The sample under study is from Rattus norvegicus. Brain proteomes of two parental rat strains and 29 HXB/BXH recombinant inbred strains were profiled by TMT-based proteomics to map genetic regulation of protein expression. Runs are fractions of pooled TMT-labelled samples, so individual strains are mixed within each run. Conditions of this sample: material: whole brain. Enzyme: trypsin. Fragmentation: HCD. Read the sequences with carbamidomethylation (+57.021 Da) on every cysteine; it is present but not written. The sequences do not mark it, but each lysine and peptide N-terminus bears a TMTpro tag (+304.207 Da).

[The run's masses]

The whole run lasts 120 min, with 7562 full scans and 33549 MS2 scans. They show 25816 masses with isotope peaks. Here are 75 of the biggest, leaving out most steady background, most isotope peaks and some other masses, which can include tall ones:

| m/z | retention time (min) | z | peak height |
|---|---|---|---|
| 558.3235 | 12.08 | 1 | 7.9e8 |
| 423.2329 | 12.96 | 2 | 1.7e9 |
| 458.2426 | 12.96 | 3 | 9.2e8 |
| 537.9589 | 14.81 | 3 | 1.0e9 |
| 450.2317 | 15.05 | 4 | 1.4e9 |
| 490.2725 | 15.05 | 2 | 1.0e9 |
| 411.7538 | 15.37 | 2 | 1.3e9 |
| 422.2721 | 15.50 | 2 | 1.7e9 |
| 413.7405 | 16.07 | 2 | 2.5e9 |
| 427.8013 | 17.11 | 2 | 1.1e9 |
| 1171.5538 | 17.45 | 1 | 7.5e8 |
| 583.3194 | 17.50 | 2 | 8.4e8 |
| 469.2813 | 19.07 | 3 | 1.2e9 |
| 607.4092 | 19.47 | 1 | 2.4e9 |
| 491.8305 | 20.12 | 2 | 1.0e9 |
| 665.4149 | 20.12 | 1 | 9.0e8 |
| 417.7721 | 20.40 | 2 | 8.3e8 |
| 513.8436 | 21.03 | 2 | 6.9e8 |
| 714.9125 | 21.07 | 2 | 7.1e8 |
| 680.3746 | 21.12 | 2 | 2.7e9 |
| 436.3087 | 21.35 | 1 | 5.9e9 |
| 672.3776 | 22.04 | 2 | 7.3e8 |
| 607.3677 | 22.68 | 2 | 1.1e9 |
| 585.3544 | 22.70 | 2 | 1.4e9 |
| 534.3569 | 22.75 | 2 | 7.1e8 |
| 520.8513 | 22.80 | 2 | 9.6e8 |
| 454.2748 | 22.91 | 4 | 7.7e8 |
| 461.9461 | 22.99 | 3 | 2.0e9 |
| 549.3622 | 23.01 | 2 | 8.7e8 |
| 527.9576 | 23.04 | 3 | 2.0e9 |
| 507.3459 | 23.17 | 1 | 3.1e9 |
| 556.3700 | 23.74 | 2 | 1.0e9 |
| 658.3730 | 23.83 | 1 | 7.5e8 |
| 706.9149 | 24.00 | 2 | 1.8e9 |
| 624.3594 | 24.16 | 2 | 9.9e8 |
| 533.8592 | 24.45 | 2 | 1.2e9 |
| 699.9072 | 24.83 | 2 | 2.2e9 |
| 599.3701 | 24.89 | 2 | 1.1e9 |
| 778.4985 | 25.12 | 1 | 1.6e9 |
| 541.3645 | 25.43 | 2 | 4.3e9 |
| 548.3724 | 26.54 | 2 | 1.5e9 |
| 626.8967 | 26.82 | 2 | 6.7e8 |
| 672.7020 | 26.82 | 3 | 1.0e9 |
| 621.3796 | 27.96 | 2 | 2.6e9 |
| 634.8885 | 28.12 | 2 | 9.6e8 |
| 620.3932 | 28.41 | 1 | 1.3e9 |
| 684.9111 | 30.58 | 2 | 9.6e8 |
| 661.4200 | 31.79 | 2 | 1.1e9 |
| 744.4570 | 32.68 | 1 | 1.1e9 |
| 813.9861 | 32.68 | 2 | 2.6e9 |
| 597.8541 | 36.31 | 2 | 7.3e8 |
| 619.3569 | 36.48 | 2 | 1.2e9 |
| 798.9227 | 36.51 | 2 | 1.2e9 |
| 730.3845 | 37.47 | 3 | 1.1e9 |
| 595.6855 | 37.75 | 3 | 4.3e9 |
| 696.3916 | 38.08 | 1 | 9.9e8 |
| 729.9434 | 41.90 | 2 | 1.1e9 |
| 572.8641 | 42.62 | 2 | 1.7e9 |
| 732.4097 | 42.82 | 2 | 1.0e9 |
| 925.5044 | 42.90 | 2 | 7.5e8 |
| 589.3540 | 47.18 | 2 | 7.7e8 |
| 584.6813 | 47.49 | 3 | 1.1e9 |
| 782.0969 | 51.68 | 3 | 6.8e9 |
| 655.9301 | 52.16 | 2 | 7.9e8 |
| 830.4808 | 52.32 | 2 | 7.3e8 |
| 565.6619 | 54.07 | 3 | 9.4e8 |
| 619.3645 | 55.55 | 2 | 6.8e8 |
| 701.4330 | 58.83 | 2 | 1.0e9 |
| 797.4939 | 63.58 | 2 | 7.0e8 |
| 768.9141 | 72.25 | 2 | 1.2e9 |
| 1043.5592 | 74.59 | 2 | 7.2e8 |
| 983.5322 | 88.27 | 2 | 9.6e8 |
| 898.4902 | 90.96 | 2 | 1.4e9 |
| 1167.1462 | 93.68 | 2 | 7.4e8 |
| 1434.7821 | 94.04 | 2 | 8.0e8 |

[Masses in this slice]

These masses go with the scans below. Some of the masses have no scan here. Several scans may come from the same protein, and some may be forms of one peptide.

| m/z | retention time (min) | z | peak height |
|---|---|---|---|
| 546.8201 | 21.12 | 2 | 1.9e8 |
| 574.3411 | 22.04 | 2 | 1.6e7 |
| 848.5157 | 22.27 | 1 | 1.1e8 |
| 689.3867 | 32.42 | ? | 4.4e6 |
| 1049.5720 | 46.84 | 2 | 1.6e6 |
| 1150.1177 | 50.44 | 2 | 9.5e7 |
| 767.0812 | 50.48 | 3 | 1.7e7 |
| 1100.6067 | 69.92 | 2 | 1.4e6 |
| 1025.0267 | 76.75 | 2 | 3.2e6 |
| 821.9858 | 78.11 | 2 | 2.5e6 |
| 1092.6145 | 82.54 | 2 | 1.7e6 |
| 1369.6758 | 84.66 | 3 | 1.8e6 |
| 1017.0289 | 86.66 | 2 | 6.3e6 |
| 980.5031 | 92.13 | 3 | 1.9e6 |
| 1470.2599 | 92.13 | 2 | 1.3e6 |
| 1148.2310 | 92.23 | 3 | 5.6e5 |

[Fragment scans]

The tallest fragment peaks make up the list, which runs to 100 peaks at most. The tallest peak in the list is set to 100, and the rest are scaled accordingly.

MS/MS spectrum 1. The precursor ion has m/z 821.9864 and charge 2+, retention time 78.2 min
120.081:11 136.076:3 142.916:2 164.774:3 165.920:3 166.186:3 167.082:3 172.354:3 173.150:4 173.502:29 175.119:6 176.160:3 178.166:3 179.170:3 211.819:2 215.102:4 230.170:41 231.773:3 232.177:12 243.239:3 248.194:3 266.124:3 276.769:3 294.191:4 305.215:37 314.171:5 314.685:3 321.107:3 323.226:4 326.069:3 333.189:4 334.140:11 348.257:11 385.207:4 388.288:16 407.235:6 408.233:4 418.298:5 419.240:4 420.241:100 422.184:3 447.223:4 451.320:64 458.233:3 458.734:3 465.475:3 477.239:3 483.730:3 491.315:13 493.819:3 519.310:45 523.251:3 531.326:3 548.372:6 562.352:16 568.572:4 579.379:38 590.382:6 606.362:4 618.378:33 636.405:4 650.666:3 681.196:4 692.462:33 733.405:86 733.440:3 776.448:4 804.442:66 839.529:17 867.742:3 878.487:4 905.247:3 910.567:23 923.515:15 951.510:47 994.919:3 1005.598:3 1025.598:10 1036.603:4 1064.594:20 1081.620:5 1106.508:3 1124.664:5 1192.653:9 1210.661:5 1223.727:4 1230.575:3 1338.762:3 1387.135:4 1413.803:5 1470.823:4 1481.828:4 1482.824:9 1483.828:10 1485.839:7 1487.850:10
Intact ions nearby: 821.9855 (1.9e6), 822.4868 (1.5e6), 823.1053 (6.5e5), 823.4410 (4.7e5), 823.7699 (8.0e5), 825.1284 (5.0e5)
Matched peaks: y1 = 451.320 | y2 = 579.379 | y3 = 692.462 | y4 = 839.529 | y5 = 910.567 | y6 = 1025.598 | y7 = 1124.664 | y8 = 1223.727 | b1 = 420.241 | b2 = 519.310 | b3 = 618.378 | b4 = 733.405 | b5 = 804.442 | b6 = 951.510 | b7 = 1064.594 | b8 = 1192.653 | y2-NH3 = 562.352 | a2 = 491.315 | a3 = 590.382 | a5 = 776.448 | a6 = 923.515 | a7 = 1036.603 | internal VD = 215.102 | internal VVD = 314.171 | internal DAF = 334.140 | internal VVDA = 385.207 | internal DAFL = 447.223 | imm. F = 120.081 | tag ion = 305.215
Suggested sequence: DVVDAFLQK
Confidence: 0.99

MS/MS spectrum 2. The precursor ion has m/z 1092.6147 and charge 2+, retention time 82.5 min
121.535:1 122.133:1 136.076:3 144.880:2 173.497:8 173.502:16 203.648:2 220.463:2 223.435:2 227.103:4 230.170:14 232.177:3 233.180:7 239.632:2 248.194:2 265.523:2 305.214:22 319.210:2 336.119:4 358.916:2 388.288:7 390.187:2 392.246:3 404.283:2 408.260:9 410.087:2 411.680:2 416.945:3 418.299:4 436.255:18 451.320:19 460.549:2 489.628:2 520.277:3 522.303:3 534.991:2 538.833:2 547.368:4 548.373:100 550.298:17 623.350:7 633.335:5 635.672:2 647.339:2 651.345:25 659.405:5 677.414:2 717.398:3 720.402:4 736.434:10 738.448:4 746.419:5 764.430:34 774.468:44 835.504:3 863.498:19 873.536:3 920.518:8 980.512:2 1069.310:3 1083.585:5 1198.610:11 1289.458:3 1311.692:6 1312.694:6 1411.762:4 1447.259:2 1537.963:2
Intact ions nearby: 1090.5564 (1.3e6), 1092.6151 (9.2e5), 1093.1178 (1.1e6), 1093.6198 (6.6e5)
Matched peaks: y1 = 451.320 | y2 = 548.373 | y3 = 677.414 | y4 = 774.468 | y5 = 873.536 | b1 = 436.255 | b2 = 550.298 | b3 = 651.345 | b4 = 764.430 | b5 = 863.498 | b6 = 920.518 | b7 = 1083.585 | b8 = 1198.610 | b9 = 1311.692 | y3-H2O = 659.405 | b3-H2O = 633.335 | b4-H2O = 746.419 | a1 = 408.260 | a2 = 522.303 | a3 = 623.350 | a4 = 736.434 | a5 = 835.504 | internal PE = 227.103 | internal GYD = 336.119 | imm. Y = 136.076 | tag ion = 305.214 | b9 13C = 1312.694
Suggested sequence: MNTLVGYDLVPEPK
Confidence: 0.99

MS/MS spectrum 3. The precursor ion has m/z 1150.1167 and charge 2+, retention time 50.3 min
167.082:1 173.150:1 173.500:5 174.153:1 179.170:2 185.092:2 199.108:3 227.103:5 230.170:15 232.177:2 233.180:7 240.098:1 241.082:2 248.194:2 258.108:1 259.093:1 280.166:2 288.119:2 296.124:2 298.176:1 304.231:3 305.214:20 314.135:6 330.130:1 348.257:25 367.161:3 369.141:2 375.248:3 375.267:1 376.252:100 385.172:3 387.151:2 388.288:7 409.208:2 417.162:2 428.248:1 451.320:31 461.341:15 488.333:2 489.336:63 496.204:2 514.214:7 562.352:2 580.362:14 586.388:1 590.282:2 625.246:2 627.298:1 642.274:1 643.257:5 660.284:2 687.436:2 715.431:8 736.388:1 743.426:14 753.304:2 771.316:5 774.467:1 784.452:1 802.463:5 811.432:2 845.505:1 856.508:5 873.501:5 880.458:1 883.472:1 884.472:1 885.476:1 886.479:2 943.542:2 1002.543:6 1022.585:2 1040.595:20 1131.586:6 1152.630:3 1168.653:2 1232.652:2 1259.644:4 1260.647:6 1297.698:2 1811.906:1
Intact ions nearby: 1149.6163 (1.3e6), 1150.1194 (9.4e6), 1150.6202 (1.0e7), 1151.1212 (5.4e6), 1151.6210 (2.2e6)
Matched peaks: y1 = 451.320 | y2 = 580.362 | y3 = 743.426 | y4 = 856.508 | y5 = 943.542 | y6 = 1040.595 | y7 = 1168.653 | y8 = 1297.698 | b1 = 376.252 | b2 = 489.336 | b3 = 586.388 | b4 = 715.431 | b5 = 802.463 | b6 = 873.501 | b7 = 1002.543 | b8 = 1131.586 | b9 = 1259.644 | y2-H2O = 562.352 | y6-H2O = 1022.585 | b5-H2O = 784.452 | a1 = 348.257 | a2 = 461.341 | a4 = 687.436 | a5 = 774.467 | a6 = 845.505 | internal PS-H2O = 167.082 | internal PS = 185.092 | internal PE-CO = 199.108 | internal PE = 227.103 | internal EQ-H2O = 240.098 | internal EE-H2O = 241.082 | internal EQ = 258.108 | internal EE = 259.093 | internal PSL-H2O = 280.166 | internal ESA = 288.119 | internal PES-H2O = 296.124 | internal PSL = 298.176 | internal PES = 314.135 | internal AEE = 330.130 | internal EEQ-H2O = 369.141 | internal PESA = 385.172 | internal EEQ = 387.151 | internal ESAE = 417.162 | internal PESAE = 514.214 | internal PSLYE = 590.282 | internal PESAEE = 643.257 | tag ion = 305.214 | b9 13C = 1260.647
Suggested sequence: ALPESAEEQPSLYEK
Confidence: 0.99

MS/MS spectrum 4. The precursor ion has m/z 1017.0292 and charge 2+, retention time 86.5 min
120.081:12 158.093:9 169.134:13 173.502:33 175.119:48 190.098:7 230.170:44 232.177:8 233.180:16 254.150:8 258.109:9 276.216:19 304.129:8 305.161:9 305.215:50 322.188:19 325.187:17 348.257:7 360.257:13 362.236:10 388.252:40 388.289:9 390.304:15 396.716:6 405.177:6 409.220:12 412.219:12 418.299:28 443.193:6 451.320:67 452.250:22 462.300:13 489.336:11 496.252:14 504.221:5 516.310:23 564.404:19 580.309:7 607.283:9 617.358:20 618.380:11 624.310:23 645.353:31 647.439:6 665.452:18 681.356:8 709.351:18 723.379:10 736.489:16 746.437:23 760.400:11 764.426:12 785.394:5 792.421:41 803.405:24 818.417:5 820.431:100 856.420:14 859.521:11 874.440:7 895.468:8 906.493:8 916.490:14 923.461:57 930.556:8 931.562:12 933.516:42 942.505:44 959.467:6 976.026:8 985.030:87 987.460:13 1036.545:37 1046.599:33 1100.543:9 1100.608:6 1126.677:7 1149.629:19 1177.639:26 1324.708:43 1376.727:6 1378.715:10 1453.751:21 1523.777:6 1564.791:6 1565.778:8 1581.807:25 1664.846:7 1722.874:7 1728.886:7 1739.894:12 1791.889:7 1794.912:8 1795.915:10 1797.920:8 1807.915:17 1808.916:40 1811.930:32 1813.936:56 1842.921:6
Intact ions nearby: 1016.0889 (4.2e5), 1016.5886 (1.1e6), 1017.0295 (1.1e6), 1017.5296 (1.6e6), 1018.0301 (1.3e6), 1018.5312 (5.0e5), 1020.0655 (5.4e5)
Matched peaks: y1 = 175.119 | y2 = 322.188 | y3 = 409.220 | y4 = 496.252 | y6 = 624.310 | y7 = 723.379 | y8 = 820.431 | y9 = 933.516 | y10 = 1046.599 | y11 = 1177.639 | y12 = 1324.708 | y13 = 1453.751 | y14 = 1581.807 | b1 = 452.250 | b2 = 580.309 | b3 = 709.351 | b4 = 856.420 | b5 = 987.460 | b6 = 1100.543 | y1-NH3 = 158.093 | y2-NH3 = 305.161 | y6-NH3 = 607.283 | y8-NH3 = 803.405 | y9-NH3 = 916.490 | y14-NH3 = 1564.791 | b2-CH4SO = 516.310 | b3-CH4SO = 645.353 | b4-CH4SO = 792.421 | b5-CH4SO = 923.461 | b6-CH4SO = 1036.545 | b7-CH4SO = 1149.629 | a3 = 681.356 | a5 = 959.467 | precursor-CH4SO 2+ = 985.030 | internal PVG = 254.150 | internal PVGA = 325.187 | internal QEF = 405.177 | internal PVGAS = 412.219 | imm. F = 120.081 | tag ion = 305.215
Suggested sequence: M[+15.9949]QEFMILPVGASSFR
Confidence: 0.99

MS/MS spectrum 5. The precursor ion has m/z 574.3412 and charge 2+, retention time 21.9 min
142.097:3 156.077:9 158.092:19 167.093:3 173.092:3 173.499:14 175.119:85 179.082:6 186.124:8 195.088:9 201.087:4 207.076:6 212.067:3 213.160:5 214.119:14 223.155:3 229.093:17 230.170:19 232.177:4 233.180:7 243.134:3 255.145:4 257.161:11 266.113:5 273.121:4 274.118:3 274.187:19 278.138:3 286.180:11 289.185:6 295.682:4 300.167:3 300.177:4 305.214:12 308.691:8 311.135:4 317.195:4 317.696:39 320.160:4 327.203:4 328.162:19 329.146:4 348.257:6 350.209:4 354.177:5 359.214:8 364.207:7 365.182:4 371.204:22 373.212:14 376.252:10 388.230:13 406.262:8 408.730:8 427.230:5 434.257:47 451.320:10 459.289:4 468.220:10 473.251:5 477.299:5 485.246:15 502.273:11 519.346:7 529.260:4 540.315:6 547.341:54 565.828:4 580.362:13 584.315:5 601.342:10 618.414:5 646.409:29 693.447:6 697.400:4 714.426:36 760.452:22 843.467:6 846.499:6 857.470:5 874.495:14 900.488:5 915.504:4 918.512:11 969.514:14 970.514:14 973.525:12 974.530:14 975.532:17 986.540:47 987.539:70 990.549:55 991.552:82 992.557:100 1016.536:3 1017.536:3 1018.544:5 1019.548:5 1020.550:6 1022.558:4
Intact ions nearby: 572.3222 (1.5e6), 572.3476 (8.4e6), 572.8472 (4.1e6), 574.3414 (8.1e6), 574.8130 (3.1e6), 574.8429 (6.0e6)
Matched peaks: y1 = 175.119 | y2 = 274.187 | y3 = 388.230 | y4 = 502.273 | y5 = 601.342 | y6 = 714.426 | b1 = 434.257 | b2 = 547.341 | b3 = 646.409 | b4 = 760.452 | b5 = 874.495 | y1-NH3 = 158.092 | y2-NH3 = 257.161 | y3-NH3 = 371.204 | y4-NH3 = 485.246 | y5-NH3 = 584.315 | y6-NH3 = 697.400 | b5-NH3 = 857.470 | a1 = 406.262 | a2 = 519.346 | a3 = 618.414 | a5 = 846.499 | precursor-NH3 2+ = 565.828 | internal IVN = 327.203 | internal VNN = 328.162 | internal VNNV = 427.230 | tag ion = 305.214
Suggested sequence: EIVNNVR
Confidence: 0.99

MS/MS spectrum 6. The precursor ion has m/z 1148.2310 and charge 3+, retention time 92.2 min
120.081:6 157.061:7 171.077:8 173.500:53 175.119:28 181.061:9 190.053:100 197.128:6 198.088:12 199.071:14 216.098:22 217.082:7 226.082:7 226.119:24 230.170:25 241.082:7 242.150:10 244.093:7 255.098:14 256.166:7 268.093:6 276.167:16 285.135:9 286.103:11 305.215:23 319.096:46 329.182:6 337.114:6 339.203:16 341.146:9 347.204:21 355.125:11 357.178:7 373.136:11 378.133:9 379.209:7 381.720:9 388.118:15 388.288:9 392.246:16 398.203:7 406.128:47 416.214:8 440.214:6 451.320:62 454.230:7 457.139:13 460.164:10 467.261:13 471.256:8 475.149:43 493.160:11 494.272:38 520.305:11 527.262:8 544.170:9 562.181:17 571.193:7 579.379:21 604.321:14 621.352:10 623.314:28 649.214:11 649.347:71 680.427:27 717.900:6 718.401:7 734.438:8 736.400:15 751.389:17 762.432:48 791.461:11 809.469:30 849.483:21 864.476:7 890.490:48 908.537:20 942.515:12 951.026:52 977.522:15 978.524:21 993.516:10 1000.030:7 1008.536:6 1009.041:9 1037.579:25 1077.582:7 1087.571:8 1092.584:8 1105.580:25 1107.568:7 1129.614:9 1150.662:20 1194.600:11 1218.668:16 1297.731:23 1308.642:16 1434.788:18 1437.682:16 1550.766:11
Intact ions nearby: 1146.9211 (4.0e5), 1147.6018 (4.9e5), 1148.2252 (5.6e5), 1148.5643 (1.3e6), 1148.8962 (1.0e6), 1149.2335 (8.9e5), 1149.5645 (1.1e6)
Matched peaks: y1 = 175.119 | y2 = 276.167 | y3 = 347.204 | y4 = 494.272 | y5 = 623.314 | y6 = 736.400 | y7 = 849.483 | y8 = 978.524 | y9 = 1107.568 | y10 = 1194.600 | y11 = 1308.642 | y12 = 1437.682 | y13 = 1550.766 | b1 = 392.246 | b2 = 520.305 | b3 = 649.347 | b4 = 762.432 | b5 = 890.490 | b6 = 977.522 | b7 = 1105.580 | b8 = 1218.668 | b7-H2O = 1087.571 | a3 = 621.352 | a4 = 734.438 | a7 = 1077.582 | internal LQS = 329.182 | internal LEN = 357.178 | internal SQLS = 416.214 | internal CNNA = 460.164 | imm. F = 120.081 | tag ion = 305.215
Suggested sequence: SQELQSQLSQCNNALENSEELLEFATR
Confidence: 0.99

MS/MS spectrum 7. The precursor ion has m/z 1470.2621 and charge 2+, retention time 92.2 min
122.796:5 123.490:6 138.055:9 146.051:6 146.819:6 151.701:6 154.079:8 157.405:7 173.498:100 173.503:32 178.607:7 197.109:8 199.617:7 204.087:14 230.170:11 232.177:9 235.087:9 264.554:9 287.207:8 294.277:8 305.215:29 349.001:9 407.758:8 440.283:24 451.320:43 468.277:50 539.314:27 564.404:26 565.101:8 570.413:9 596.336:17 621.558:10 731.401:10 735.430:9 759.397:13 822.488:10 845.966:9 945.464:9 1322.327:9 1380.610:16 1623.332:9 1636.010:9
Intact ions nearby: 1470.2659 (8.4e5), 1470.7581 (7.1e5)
Matched peaks: y1 = 451.320 | y2 = 564.404 | y4 = 822.488 | b1 = 468.277 | b2 = 539.314 | b3 = 596.336 | b4 = 759.397 | b6 = 945.464 | a1 = 440.283 | a4 = 731.401 | tag ion = 305.215
Suggested sequence: YAGYGEGFDDVIIQGDLEELK
Confidence: 0.90

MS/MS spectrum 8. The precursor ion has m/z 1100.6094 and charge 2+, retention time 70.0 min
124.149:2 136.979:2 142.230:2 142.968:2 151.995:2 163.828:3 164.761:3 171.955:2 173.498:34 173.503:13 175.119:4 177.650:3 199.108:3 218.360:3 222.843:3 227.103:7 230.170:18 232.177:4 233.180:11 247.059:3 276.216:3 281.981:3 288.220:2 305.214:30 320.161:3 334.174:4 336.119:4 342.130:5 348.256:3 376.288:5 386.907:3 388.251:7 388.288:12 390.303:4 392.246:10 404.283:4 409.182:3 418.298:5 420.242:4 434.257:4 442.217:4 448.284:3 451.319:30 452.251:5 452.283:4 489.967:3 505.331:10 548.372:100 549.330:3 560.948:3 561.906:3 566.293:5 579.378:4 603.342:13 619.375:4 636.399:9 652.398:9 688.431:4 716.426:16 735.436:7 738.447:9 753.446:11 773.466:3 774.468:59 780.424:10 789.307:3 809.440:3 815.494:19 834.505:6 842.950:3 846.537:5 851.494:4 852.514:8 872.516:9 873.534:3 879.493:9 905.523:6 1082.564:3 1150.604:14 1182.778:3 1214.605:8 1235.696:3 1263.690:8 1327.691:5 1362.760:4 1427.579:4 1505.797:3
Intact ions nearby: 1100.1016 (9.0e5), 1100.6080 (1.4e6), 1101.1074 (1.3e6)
Against scan 2, this peptide measures about 15.99 Da heavier. Shared peaks include scan 2's y1, y2, y4 and y5. Moved by the same mass: scan 2's b1 to 452.251, b2 to 566.293, b4 to 780.424, b5 to 879.493, b8 to 1214.605.
Matched peaks: y1 = 451.319 | y2 = 548.372 | y4 = 774.468 | y5 = 873.534 | b1 = 452.251 | b2 = 566.293 | b4 = 780.424 | b5 = 879.493 | b8 = 1214.605 | b9 = 1327.691 | b3-CH4SO = 603.342 | b4-CH4SO = 716.426 | b5-CH4SO = 815.494 | b6-CH4SO = 872.516 | b8-CH4SO = 1150.604 | b9-CH4SO = 1263.690 | b10-CH4SO = 1362.760 | b11-H2O = 1505.797 | a5 = 851.494 | internal VGY = 320.161 | internal GYD = 336.119 | tag ion = 305.214
Suggested sequence: M[+15.9949]NTLVGYDLVPEPK
Confidence: 0.99

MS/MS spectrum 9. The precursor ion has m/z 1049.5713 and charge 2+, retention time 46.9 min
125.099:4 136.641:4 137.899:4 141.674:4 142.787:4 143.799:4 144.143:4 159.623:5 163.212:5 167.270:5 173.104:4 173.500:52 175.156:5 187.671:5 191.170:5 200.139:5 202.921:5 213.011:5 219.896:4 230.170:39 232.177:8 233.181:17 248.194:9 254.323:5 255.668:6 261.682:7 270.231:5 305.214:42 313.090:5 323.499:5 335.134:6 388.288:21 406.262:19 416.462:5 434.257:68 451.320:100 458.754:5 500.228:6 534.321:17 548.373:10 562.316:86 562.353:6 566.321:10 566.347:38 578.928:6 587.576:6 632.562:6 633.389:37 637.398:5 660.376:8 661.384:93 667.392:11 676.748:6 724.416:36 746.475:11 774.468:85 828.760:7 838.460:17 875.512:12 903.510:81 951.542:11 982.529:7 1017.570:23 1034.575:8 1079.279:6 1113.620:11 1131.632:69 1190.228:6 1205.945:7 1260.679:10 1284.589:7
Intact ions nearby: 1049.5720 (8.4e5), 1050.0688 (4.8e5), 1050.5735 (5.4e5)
Matched peaks: y1 = 451.320 | y2 = 566.347 | y3 = 667.392 | y4 = 724.416 | y5 = 838.460 | y6 = 951.542 | b1 = 434.257 | b2 = 562.316 | b3 = 661.384 | b4 = 774.468 | b5 = 903.510 | b8 = 1260.679 | y7-CH4SO = 1034.575 | y8-CH4SO = 1131.632 | a1 = 406.262 | a2 = 534.321 | a3 = 633.389 | a4 = 746.475 | a5 = 875.512 | precursor-CH4SO 2+ = 1017.570 | tag ion = 305.214
Suggested sequence: EQVLEPM[+15.9949]LNGTDK
Confidence: 0.99

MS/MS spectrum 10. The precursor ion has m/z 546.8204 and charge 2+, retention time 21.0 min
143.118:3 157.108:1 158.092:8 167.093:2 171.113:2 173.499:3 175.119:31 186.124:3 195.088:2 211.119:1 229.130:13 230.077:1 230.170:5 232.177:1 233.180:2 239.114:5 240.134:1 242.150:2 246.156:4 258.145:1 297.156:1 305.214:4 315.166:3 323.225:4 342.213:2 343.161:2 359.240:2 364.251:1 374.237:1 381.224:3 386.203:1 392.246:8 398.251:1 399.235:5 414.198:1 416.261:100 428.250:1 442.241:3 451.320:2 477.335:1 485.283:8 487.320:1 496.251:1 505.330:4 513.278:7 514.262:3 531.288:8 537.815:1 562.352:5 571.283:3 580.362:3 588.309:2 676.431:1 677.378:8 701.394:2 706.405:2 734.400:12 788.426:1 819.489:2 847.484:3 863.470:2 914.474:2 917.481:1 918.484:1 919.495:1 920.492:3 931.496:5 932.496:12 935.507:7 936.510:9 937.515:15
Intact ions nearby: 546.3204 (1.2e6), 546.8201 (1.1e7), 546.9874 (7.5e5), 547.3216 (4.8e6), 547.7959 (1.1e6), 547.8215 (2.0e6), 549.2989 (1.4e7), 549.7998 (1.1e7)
Matched peaks: y1 = 175.119 | y2 = 246.156 | y3 = 359.240 | y4 = 416.261 | y5 = 531.288 | y6 = 588.309 | y7 = 701.394 | b1 = 392.246 | b2 = 505.330 | b3 = 562.352 | b4 = 677.378 | b5 = 734.400 | b6 = 847.484 | y1-H2O = 157.108 | y1-NH3 = 158.092 | y2-NH3 = 229.130 | y3-NH3 = 342.213 | y4-H2O = 398.251 | y4-NH3 = 399.235 | y5-H2O = 513.278 | y5-NH3 = 514.262 | y6-NH3 = 571.283 | b2-H2O = 487.320 | a1 = 364.251 | a2 = 477.335 | a5 = 706.405 | a6 = 819.489 | precursor-H2O 2+ = 537.815 | internal IG-CO = 143.118 | internal IG = 171.113 | internal GDG = 230.077 | internal GLA = 242.150 | internal IGDG = 343.161 | tag ion = 305.214
Suggested sequence: SIGDGLAR
Confidence: 0.50
Other possibilities: SIGDLGAR [0.20]
The order of two neighbouring residues is in doubt.

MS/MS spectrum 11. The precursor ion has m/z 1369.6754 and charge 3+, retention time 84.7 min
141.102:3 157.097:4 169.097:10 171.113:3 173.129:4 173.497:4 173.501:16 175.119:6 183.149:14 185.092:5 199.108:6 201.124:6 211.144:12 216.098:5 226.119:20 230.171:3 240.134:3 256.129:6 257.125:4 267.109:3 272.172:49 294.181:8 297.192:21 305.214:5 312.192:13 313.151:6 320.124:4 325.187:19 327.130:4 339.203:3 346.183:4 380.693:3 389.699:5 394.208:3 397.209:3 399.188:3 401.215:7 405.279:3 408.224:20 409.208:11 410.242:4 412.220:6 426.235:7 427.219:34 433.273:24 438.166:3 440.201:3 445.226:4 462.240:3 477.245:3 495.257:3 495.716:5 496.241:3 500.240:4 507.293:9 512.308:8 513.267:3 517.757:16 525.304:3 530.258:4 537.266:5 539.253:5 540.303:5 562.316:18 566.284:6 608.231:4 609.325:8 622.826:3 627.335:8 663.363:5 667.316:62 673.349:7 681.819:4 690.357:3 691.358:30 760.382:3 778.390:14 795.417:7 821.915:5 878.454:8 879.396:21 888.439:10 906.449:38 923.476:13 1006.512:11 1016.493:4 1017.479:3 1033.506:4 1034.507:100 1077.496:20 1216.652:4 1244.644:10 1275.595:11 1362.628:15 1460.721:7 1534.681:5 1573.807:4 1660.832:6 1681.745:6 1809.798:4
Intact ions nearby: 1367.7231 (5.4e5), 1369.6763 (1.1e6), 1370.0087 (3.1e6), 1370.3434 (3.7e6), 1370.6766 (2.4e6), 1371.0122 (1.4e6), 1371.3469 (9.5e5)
Matched peaks: y1 = 175.119 | y2 = 272.172 | y3 = 401.215 | y4 = 530.258 | y5 = 667.316 | y7 = 879.396 | y7 2+ = 440.201 | y9 = 1077.496 | y9 2+ = 539.253 | y11 = 1275.595 | y12 = 1362.628 | y12 2+ = 681.819 | y14 = 1534.681 | y15 = 1681.745 | y17 = 1809.798 | b1 = 433.273 | b2 = 562.316 | b3 = 691.358 | b4 = 778.390 | b5 = 906.449 | b6 = 1034.507 | b8 = 1244.644 | b10 = 1460.721 | b11 = 1573.807 | b12 = 1660.832 | b3-H2O = 673.349 | b4-H2O = 760.382 | b5-H2O = 888.439 | b6-H2O = 1016.493 | b6-NH3 = 1017.479 | a1 = 405.279 | a3 = 663.363 | a5 = 878.454 | a6 = 1006.512 | a8 = 1216.652 | internal PA-CO = 141.102 | internal GV = 157.097 | internal PA = 169.097 | internal LG = 171.113 | internal LS-CO = 173.129 | internal PL-CO = 183.149 | internal SP = 185.092 | internal PT = 199.108 | internal LS = 201.124 | internal PL = 211.144 | internal SQ = 216.098 | internal QP = 226.119 | internal SPA = 256.129 | internal QQ = 257.125 | internal HE = 267.109 | internal PLT-H2O = 294.181 | internal PLT = 312.192 | internal SPAG = 313.151 | internal FGD = 320.124 | internal PAGV = 325.187 | internal QPL = 339.203 | internal PTPT = 397.209 | internal PAGVT = 426.235 | internal PLTD = 427.219 | internal PAGVTV = 525.304 | internal PLTDL = 540.303 | internal PDHEE = 608.231 | internal PLTDLS = 627.335 | tag ion = 305.214
Suggested sequence: QEESQQPLTDLSPAGVTVLGAFGDSPTPTPDHEEPR
Confidence: 0.99

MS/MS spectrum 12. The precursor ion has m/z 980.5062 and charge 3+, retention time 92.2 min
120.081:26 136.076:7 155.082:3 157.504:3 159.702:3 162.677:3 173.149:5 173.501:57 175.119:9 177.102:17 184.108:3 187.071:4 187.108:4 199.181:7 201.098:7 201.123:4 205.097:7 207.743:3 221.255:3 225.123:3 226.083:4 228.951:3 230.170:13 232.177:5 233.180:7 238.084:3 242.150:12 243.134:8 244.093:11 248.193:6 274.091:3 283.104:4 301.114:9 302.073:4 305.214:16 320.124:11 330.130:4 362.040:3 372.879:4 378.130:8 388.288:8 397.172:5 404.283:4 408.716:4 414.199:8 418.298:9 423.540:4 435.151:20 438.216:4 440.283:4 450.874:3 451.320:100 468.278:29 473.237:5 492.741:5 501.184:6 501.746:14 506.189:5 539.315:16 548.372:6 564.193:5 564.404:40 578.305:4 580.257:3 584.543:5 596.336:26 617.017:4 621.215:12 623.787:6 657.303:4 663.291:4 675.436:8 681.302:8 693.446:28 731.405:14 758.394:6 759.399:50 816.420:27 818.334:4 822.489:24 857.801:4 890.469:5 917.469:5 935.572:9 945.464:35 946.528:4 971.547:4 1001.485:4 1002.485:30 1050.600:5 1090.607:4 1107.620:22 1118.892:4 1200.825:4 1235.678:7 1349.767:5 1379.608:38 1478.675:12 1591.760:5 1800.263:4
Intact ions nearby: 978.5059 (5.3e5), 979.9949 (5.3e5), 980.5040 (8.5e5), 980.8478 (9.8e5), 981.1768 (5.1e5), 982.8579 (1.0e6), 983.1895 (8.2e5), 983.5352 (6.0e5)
The same neutral mass as scan 7, in a different charge state and at about the same time. Recurring here: scan 7's b1, b2, b3, b4, b6, y1, y2 and y4.
Matched peaks: y1 = 451.320 | y2 = 564.404 | y3 = 693.446 | y4 = 822.489 | y5 = 935.572 | y6 = 1050.600 | y7 = 1107.620 | y8 = 1235.678 | b1 = 468.278 | b2 = 539.315 | b3 = 596.336 | b4 = 759.399 | b5 = 816.420 | b6 = 945.464 | b7 = 1002.485 | b10 = 1379.608 | b11 = 1478.675 | b12 = 1591.760 | y3-H2O = 675.436 | a1 = 440.283 | a4 = 731.405 | a6 = 917.469 | internal GF-CO = 177.102 | internal GE = 187.071 | internal GF = 205.097 | internal LE-H2O = 225.123 | internal GEG-H2O = 226.083 | internal IQ = 242.150 | internal LE = 243.134 | internal GEG = 244.093 | internal QGD = 301.114 | internal GFD = 320.124 | internal DDV = 330.130 | internal FDD = 378.130 | internal IQGD = 414.199 | internal GFDD = 435.151 | imm. F = 120.081 | imm. Y = 136.076 | tag ion = 305.214
Suggested sequence: YAGYGEGFDDVIIQGDLEELK
Confidence: 0.99

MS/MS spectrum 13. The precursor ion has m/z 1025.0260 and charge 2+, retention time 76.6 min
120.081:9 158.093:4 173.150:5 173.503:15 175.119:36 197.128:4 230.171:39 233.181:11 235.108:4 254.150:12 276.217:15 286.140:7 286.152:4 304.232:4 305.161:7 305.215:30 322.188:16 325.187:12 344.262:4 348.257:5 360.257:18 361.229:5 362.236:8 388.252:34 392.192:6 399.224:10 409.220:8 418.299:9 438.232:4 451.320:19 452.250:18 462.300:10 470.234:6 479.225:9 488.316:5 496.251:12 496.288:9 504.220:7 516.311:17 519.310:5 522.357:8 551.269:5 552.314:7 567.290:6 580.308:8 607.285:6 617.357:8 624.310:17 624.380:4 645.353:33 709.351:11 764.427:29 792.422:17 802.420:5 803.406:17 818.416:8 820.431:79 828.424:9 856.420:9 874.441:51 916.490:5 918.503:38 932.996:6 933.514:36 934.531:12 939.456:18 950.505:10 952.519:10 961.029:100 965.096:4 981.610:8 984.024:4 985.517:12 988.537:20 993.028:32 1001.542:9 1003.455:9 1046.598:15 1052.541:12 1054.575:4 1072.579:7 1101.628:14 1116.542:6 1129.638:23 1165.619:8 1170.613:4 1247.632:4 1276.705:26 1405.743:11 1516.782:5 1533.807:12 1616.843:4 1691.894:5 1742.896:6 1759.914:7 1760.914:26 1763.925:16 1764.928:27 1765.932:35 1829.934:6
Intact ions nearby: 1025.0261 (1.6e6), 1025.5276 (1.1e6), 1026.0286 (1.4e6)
Relative to scan 4, this peptide measures about 15.99 Da heavier. Shared peaks include that scan's y1, y2, y3, y4, y6, y8, y9 and y10. Shifted by that mass: scan 4's b5 to 1003.455, b6 to 1116.542.
Matched peaks: y1 = 175.119 | y2 = 322.188 | y3 = 409.220 | y4 = 496.251 | y5 = 567.290 | y6 = 624.310 | y8 = 820.431 | y9 = 933.514 | y10 = 1046.598 | b1 = 452.250 | b2 = 580.308 | b3 = 709.351 | b4 = 856.420 | b5 = 1003.455 | b6 = 1116.542 | y1-NH3 = 158.093 | y2-NH3 = 305.161 | y3-NH3 = 392.192 | y4-NH3 = 479.225 | y6-NH3 = 607.285 | y8-H2O = 802.420 | y8-NH3 = 803.406 | y9-NH3 = 916.490 | y11-CH4SO = 1129.638 | y12-CH4SO = 1276.705 | y13-CH4SO = 1405.743 | y14-CH4SO = 1533.807 | b2-CH4SO = 516.311 | b3-CH4SO = 645.353 | b4-CH4SO = 792.422 | b5-CH4SO = 939.456 | b6-CH4SO = 1052.541 | b7-CH4SO = 1165.619 | a2 = 552.314 | a4 = 828.424 | precursor-CH4SO 2+ = 993.028 | internal PVG = 254.150 | internal PVGA = 325.187 | imm. F = 120.081 | tag ion = 305.215
Suggested sequence: M[+15.9949]QEFM[+15.9949]ILPVGASSFR
Confidence: 0.99

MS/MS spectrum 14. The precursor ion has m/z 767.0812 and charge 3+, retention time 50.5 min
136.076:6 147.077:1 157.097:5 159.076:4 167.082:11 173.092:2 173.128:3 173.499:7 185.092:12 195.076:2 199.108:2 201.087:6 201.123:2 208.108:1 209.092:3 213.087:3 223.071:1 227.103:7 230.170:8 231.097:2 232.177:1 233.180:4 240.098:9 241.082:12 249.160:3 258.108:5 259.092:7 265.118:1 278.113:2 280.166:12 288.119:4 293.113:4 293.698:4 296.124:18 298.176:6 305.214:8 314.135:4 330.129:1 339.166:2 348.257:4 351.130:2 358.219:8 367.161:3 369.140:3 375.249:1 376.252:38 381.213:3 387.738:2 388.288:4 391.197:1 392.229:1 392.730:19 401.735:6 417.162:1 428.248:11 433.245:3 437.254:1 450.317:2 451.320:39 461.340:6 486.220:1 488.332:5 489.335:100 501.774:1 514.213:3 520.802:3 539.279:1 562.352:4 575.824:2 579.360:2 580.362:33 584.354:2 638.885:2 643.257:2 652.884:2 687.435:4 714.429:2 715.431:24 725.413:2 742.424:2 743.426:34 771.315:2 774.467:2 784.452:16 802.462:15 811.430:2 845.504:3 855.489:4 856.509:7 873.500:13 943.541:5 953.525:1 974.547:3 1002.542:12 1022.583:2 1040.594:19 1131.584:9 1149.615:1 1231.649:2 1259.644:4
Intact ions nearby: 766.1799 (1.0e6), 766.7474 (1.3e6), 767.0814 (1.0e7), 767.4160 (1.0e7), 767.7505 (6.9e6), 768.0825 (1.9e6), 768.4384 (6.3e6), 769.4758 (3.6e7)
Same neutral mass as scan 3, at another charge and at about the same time. Recurring here: scan 3's b8, b9, y1, y2, y3, y4, y5 and y6.
Matched peaks: y1 = 451.320 | y2 = 580.362 | y3 = 743.426 | y4 = 856.509 | y5 = 943.541 | y6 = 1040.594 | y6 2+ = 520.802 | b1 = 376.252 | b2 = 489.335 | b4 = 715.431 | b5 = 802.462 | b6 = 873.500 | b7 = 1002.542 | b8 = 1131.584 | b9 = 1259.644 | y2-H2O = 562.352 | y3-H2O = 725.413 | y6-H2O = 1022.583 | y7-H2O 2+ = 575.824 | b5-H2O = 784.452 | b6-H2O = 855.489 | a1 = 348.257 | a2 = 461.340 | a4 = 687.435 | a5 = 774.467 | a6 = 845.504 | a7 = 974.547 | a9 = 1231.649 | internal PS-CO = 157.097 | internal SA = 159.076 | internal PS-H2O = 167.082 | internal AE-CO = 173.092 | internal SL-CO = 173.128 | internal PS = 185.092 | internal PE-CO = 199.108 | internal AE = 201.087 | internal SL = 201.123 | internal PE-H2O = 209.092 | internal PE = 227.103 | internal EE-CO = 231.097 | internal EQ-H2O = 240.098 | internal EE-H2O = 241.082 | internal EQ = 258.108 | internal EE = 259.092 | internal YE-CO = 265.118 | internal PSL-H2O = 280.166 | internal ESA = 288.119 | internal YE = 293.113 | internal PES-H2O = 296.124 | internal PSL = 298.176 | internal PES = 314.135 | internal AEE = 330.129 | internal ESAE = 417.162 | internal PESAE = 514.213 | internal PESAEE = 643.257 | imm. Y = 136.076 | tag ion = 305.214
Suggested sequence: ALPESAEEQPSLYEK
Confidence: 0.99

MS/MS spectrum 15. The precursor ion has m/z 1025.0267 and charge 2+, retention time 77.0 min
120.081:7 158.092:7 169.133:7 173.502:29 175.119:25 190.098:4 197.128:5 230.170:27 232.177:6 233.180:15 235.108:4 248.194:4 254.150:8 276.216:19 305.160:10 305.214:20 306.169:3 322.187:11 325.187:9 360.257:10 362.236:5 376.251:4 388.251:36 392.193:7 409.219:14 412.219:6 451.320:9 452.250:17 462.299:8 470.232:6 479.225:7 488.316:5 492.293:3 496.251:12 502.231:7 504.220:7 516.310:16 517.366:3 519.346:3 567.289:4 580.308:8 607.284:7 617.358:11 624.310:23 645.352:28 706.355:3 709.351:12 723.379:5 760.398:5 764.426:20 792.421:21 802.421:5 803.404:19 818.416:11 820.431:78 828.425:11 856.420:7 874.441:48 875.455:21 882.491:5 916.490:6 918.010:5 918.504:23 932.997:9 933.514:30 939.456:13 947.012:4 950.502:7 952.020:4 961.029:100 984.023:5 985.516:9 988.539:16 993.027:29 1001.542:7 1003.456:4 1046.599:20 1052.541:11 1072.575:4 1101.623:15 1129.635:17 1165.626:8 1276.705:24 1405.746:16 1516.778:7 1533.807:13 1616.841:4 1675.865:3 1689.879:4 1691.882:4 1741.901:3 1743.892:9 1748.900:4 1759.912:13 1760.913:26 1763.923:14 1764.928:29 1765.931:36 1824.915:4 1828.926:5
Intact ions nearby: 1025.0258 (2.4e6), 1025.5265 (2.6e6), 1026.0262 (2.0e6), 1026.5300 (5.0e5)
The same precursor as scan 13 and at about the same time. Recurring here: that scan's y2, y3, y4, y5, y6, y8, y9 and y10.
Matched peaks: y1 = 175.119 | y2 = 322.187 | y3 = 409.219 | y4 = 496.251 | y5 = 567.289 | y6 = 624.310 | y7 = 723.379 | y8 = 820.431 | y9 = 933.514 | y10 = 1046.599 | b1 = 452.250 | b2 = 580.308 | b3 = 709.351 | b4 = 856.420 | b5 = 1003.456 | y1-NH3 = 158.092 | y2-NH3 = 305.160 | y3-NH3 = 392.193 | y4-NH3 = 479.225 | y6-NH3 = 607.284 | y7-NH3 = 706.355 | y8-H2O = 802.421 | y8-NH3 = 803.404 | y9-NH3 = 916.490 | y11-CH4SO = 1129.635 | y12-CH4SO = 1276.705 | y13-CH4SO = 1405.746 | y14-CH4SO = 1533.807 | b2-CH4SO = 516.310 | b3-CH4SO = 645.352 | b4-CH4SO = 792.421 | b5-CH4SO = 939.456 | b6-CH4SO = 1052.541 | b7-CH4SO = 1165.626 | a4 = 828.425 | precursor-CH4SO 2+ = 993.027 | internal PVG = 254.150 | internal PVGA = 325.187 | internal PVGAS = 412.219 | imm. F = 120.081 | tag ion = 305.214
Suggested sequence: M[+15.9949]QEFM[+15.9949]ILPVGASSFR
Confidence: 0.99

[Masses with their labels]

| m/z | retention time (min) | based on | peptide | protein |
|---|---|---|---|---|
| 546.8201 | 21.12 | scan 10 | SIGDGLAR (uncertain) | - |
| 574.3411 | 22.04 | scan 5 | EIVNNVR | Top2b |
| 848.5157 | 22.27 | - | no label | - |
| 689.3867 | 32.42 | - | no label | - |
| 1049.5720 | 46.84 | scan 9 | EQVLEPM[+15.9949]LNGTDK | Top2b |
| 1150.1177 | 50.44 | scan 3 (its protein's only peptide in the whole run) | ALPESAEEQPSLYEK | Tmem35a (rests on one peptide) |
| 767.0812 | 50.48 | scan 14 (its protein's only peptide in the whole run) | ALPESAEEQPSLYEK | Tmem35a (rests on one peptide) |
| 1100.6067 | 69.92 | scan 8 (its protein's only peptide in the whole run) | M[+15.9949]NTLVGYDLVPEPK | Cox5a (rests on one peptide) |
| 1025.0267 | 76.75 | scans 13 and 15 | M[+15.9949]QEFM[+15.9949]ILPVGASSFR | Eno1 |
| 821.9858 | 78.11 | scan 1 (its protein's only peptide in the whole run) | DVVDAFLQK | Cyp2s1 (rests on one peptide) |
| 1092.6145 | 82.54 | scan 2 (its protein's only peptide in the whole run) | MNTLVGYDLVPEPK | Cox5a (rests on one peptide) |
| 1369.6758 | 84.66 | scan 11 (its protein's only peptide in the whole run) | QEESQQPLTDLSPAGVTVLGAFGDSPTPTPDHEEPR | Pianp (rests on one peptide) |
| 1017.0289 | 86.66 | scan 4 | M[+15.9949]QEFMILPVGASSFR | Eno1 |
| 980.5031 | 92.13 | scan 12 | YAGYGEGFDDVIIQGDLEELK | Aifm3 |
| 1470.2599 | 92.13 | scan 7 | YAGYGEGFDDVIIQGDLEELK | Aifm3 |
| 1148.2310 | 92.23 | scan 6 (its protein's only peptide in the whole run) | SQELQSQLSQCNNALENSEELLEFATR | Fsd1l (rests on one peptide) |

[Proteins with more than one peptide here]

- Scans 5 and 9: 2 peptides of DNA topoisomerase 2 (Top2b, A0A8I5Y7L4). These scans cover residues 880-886 and 946-958 of its 1614 residues.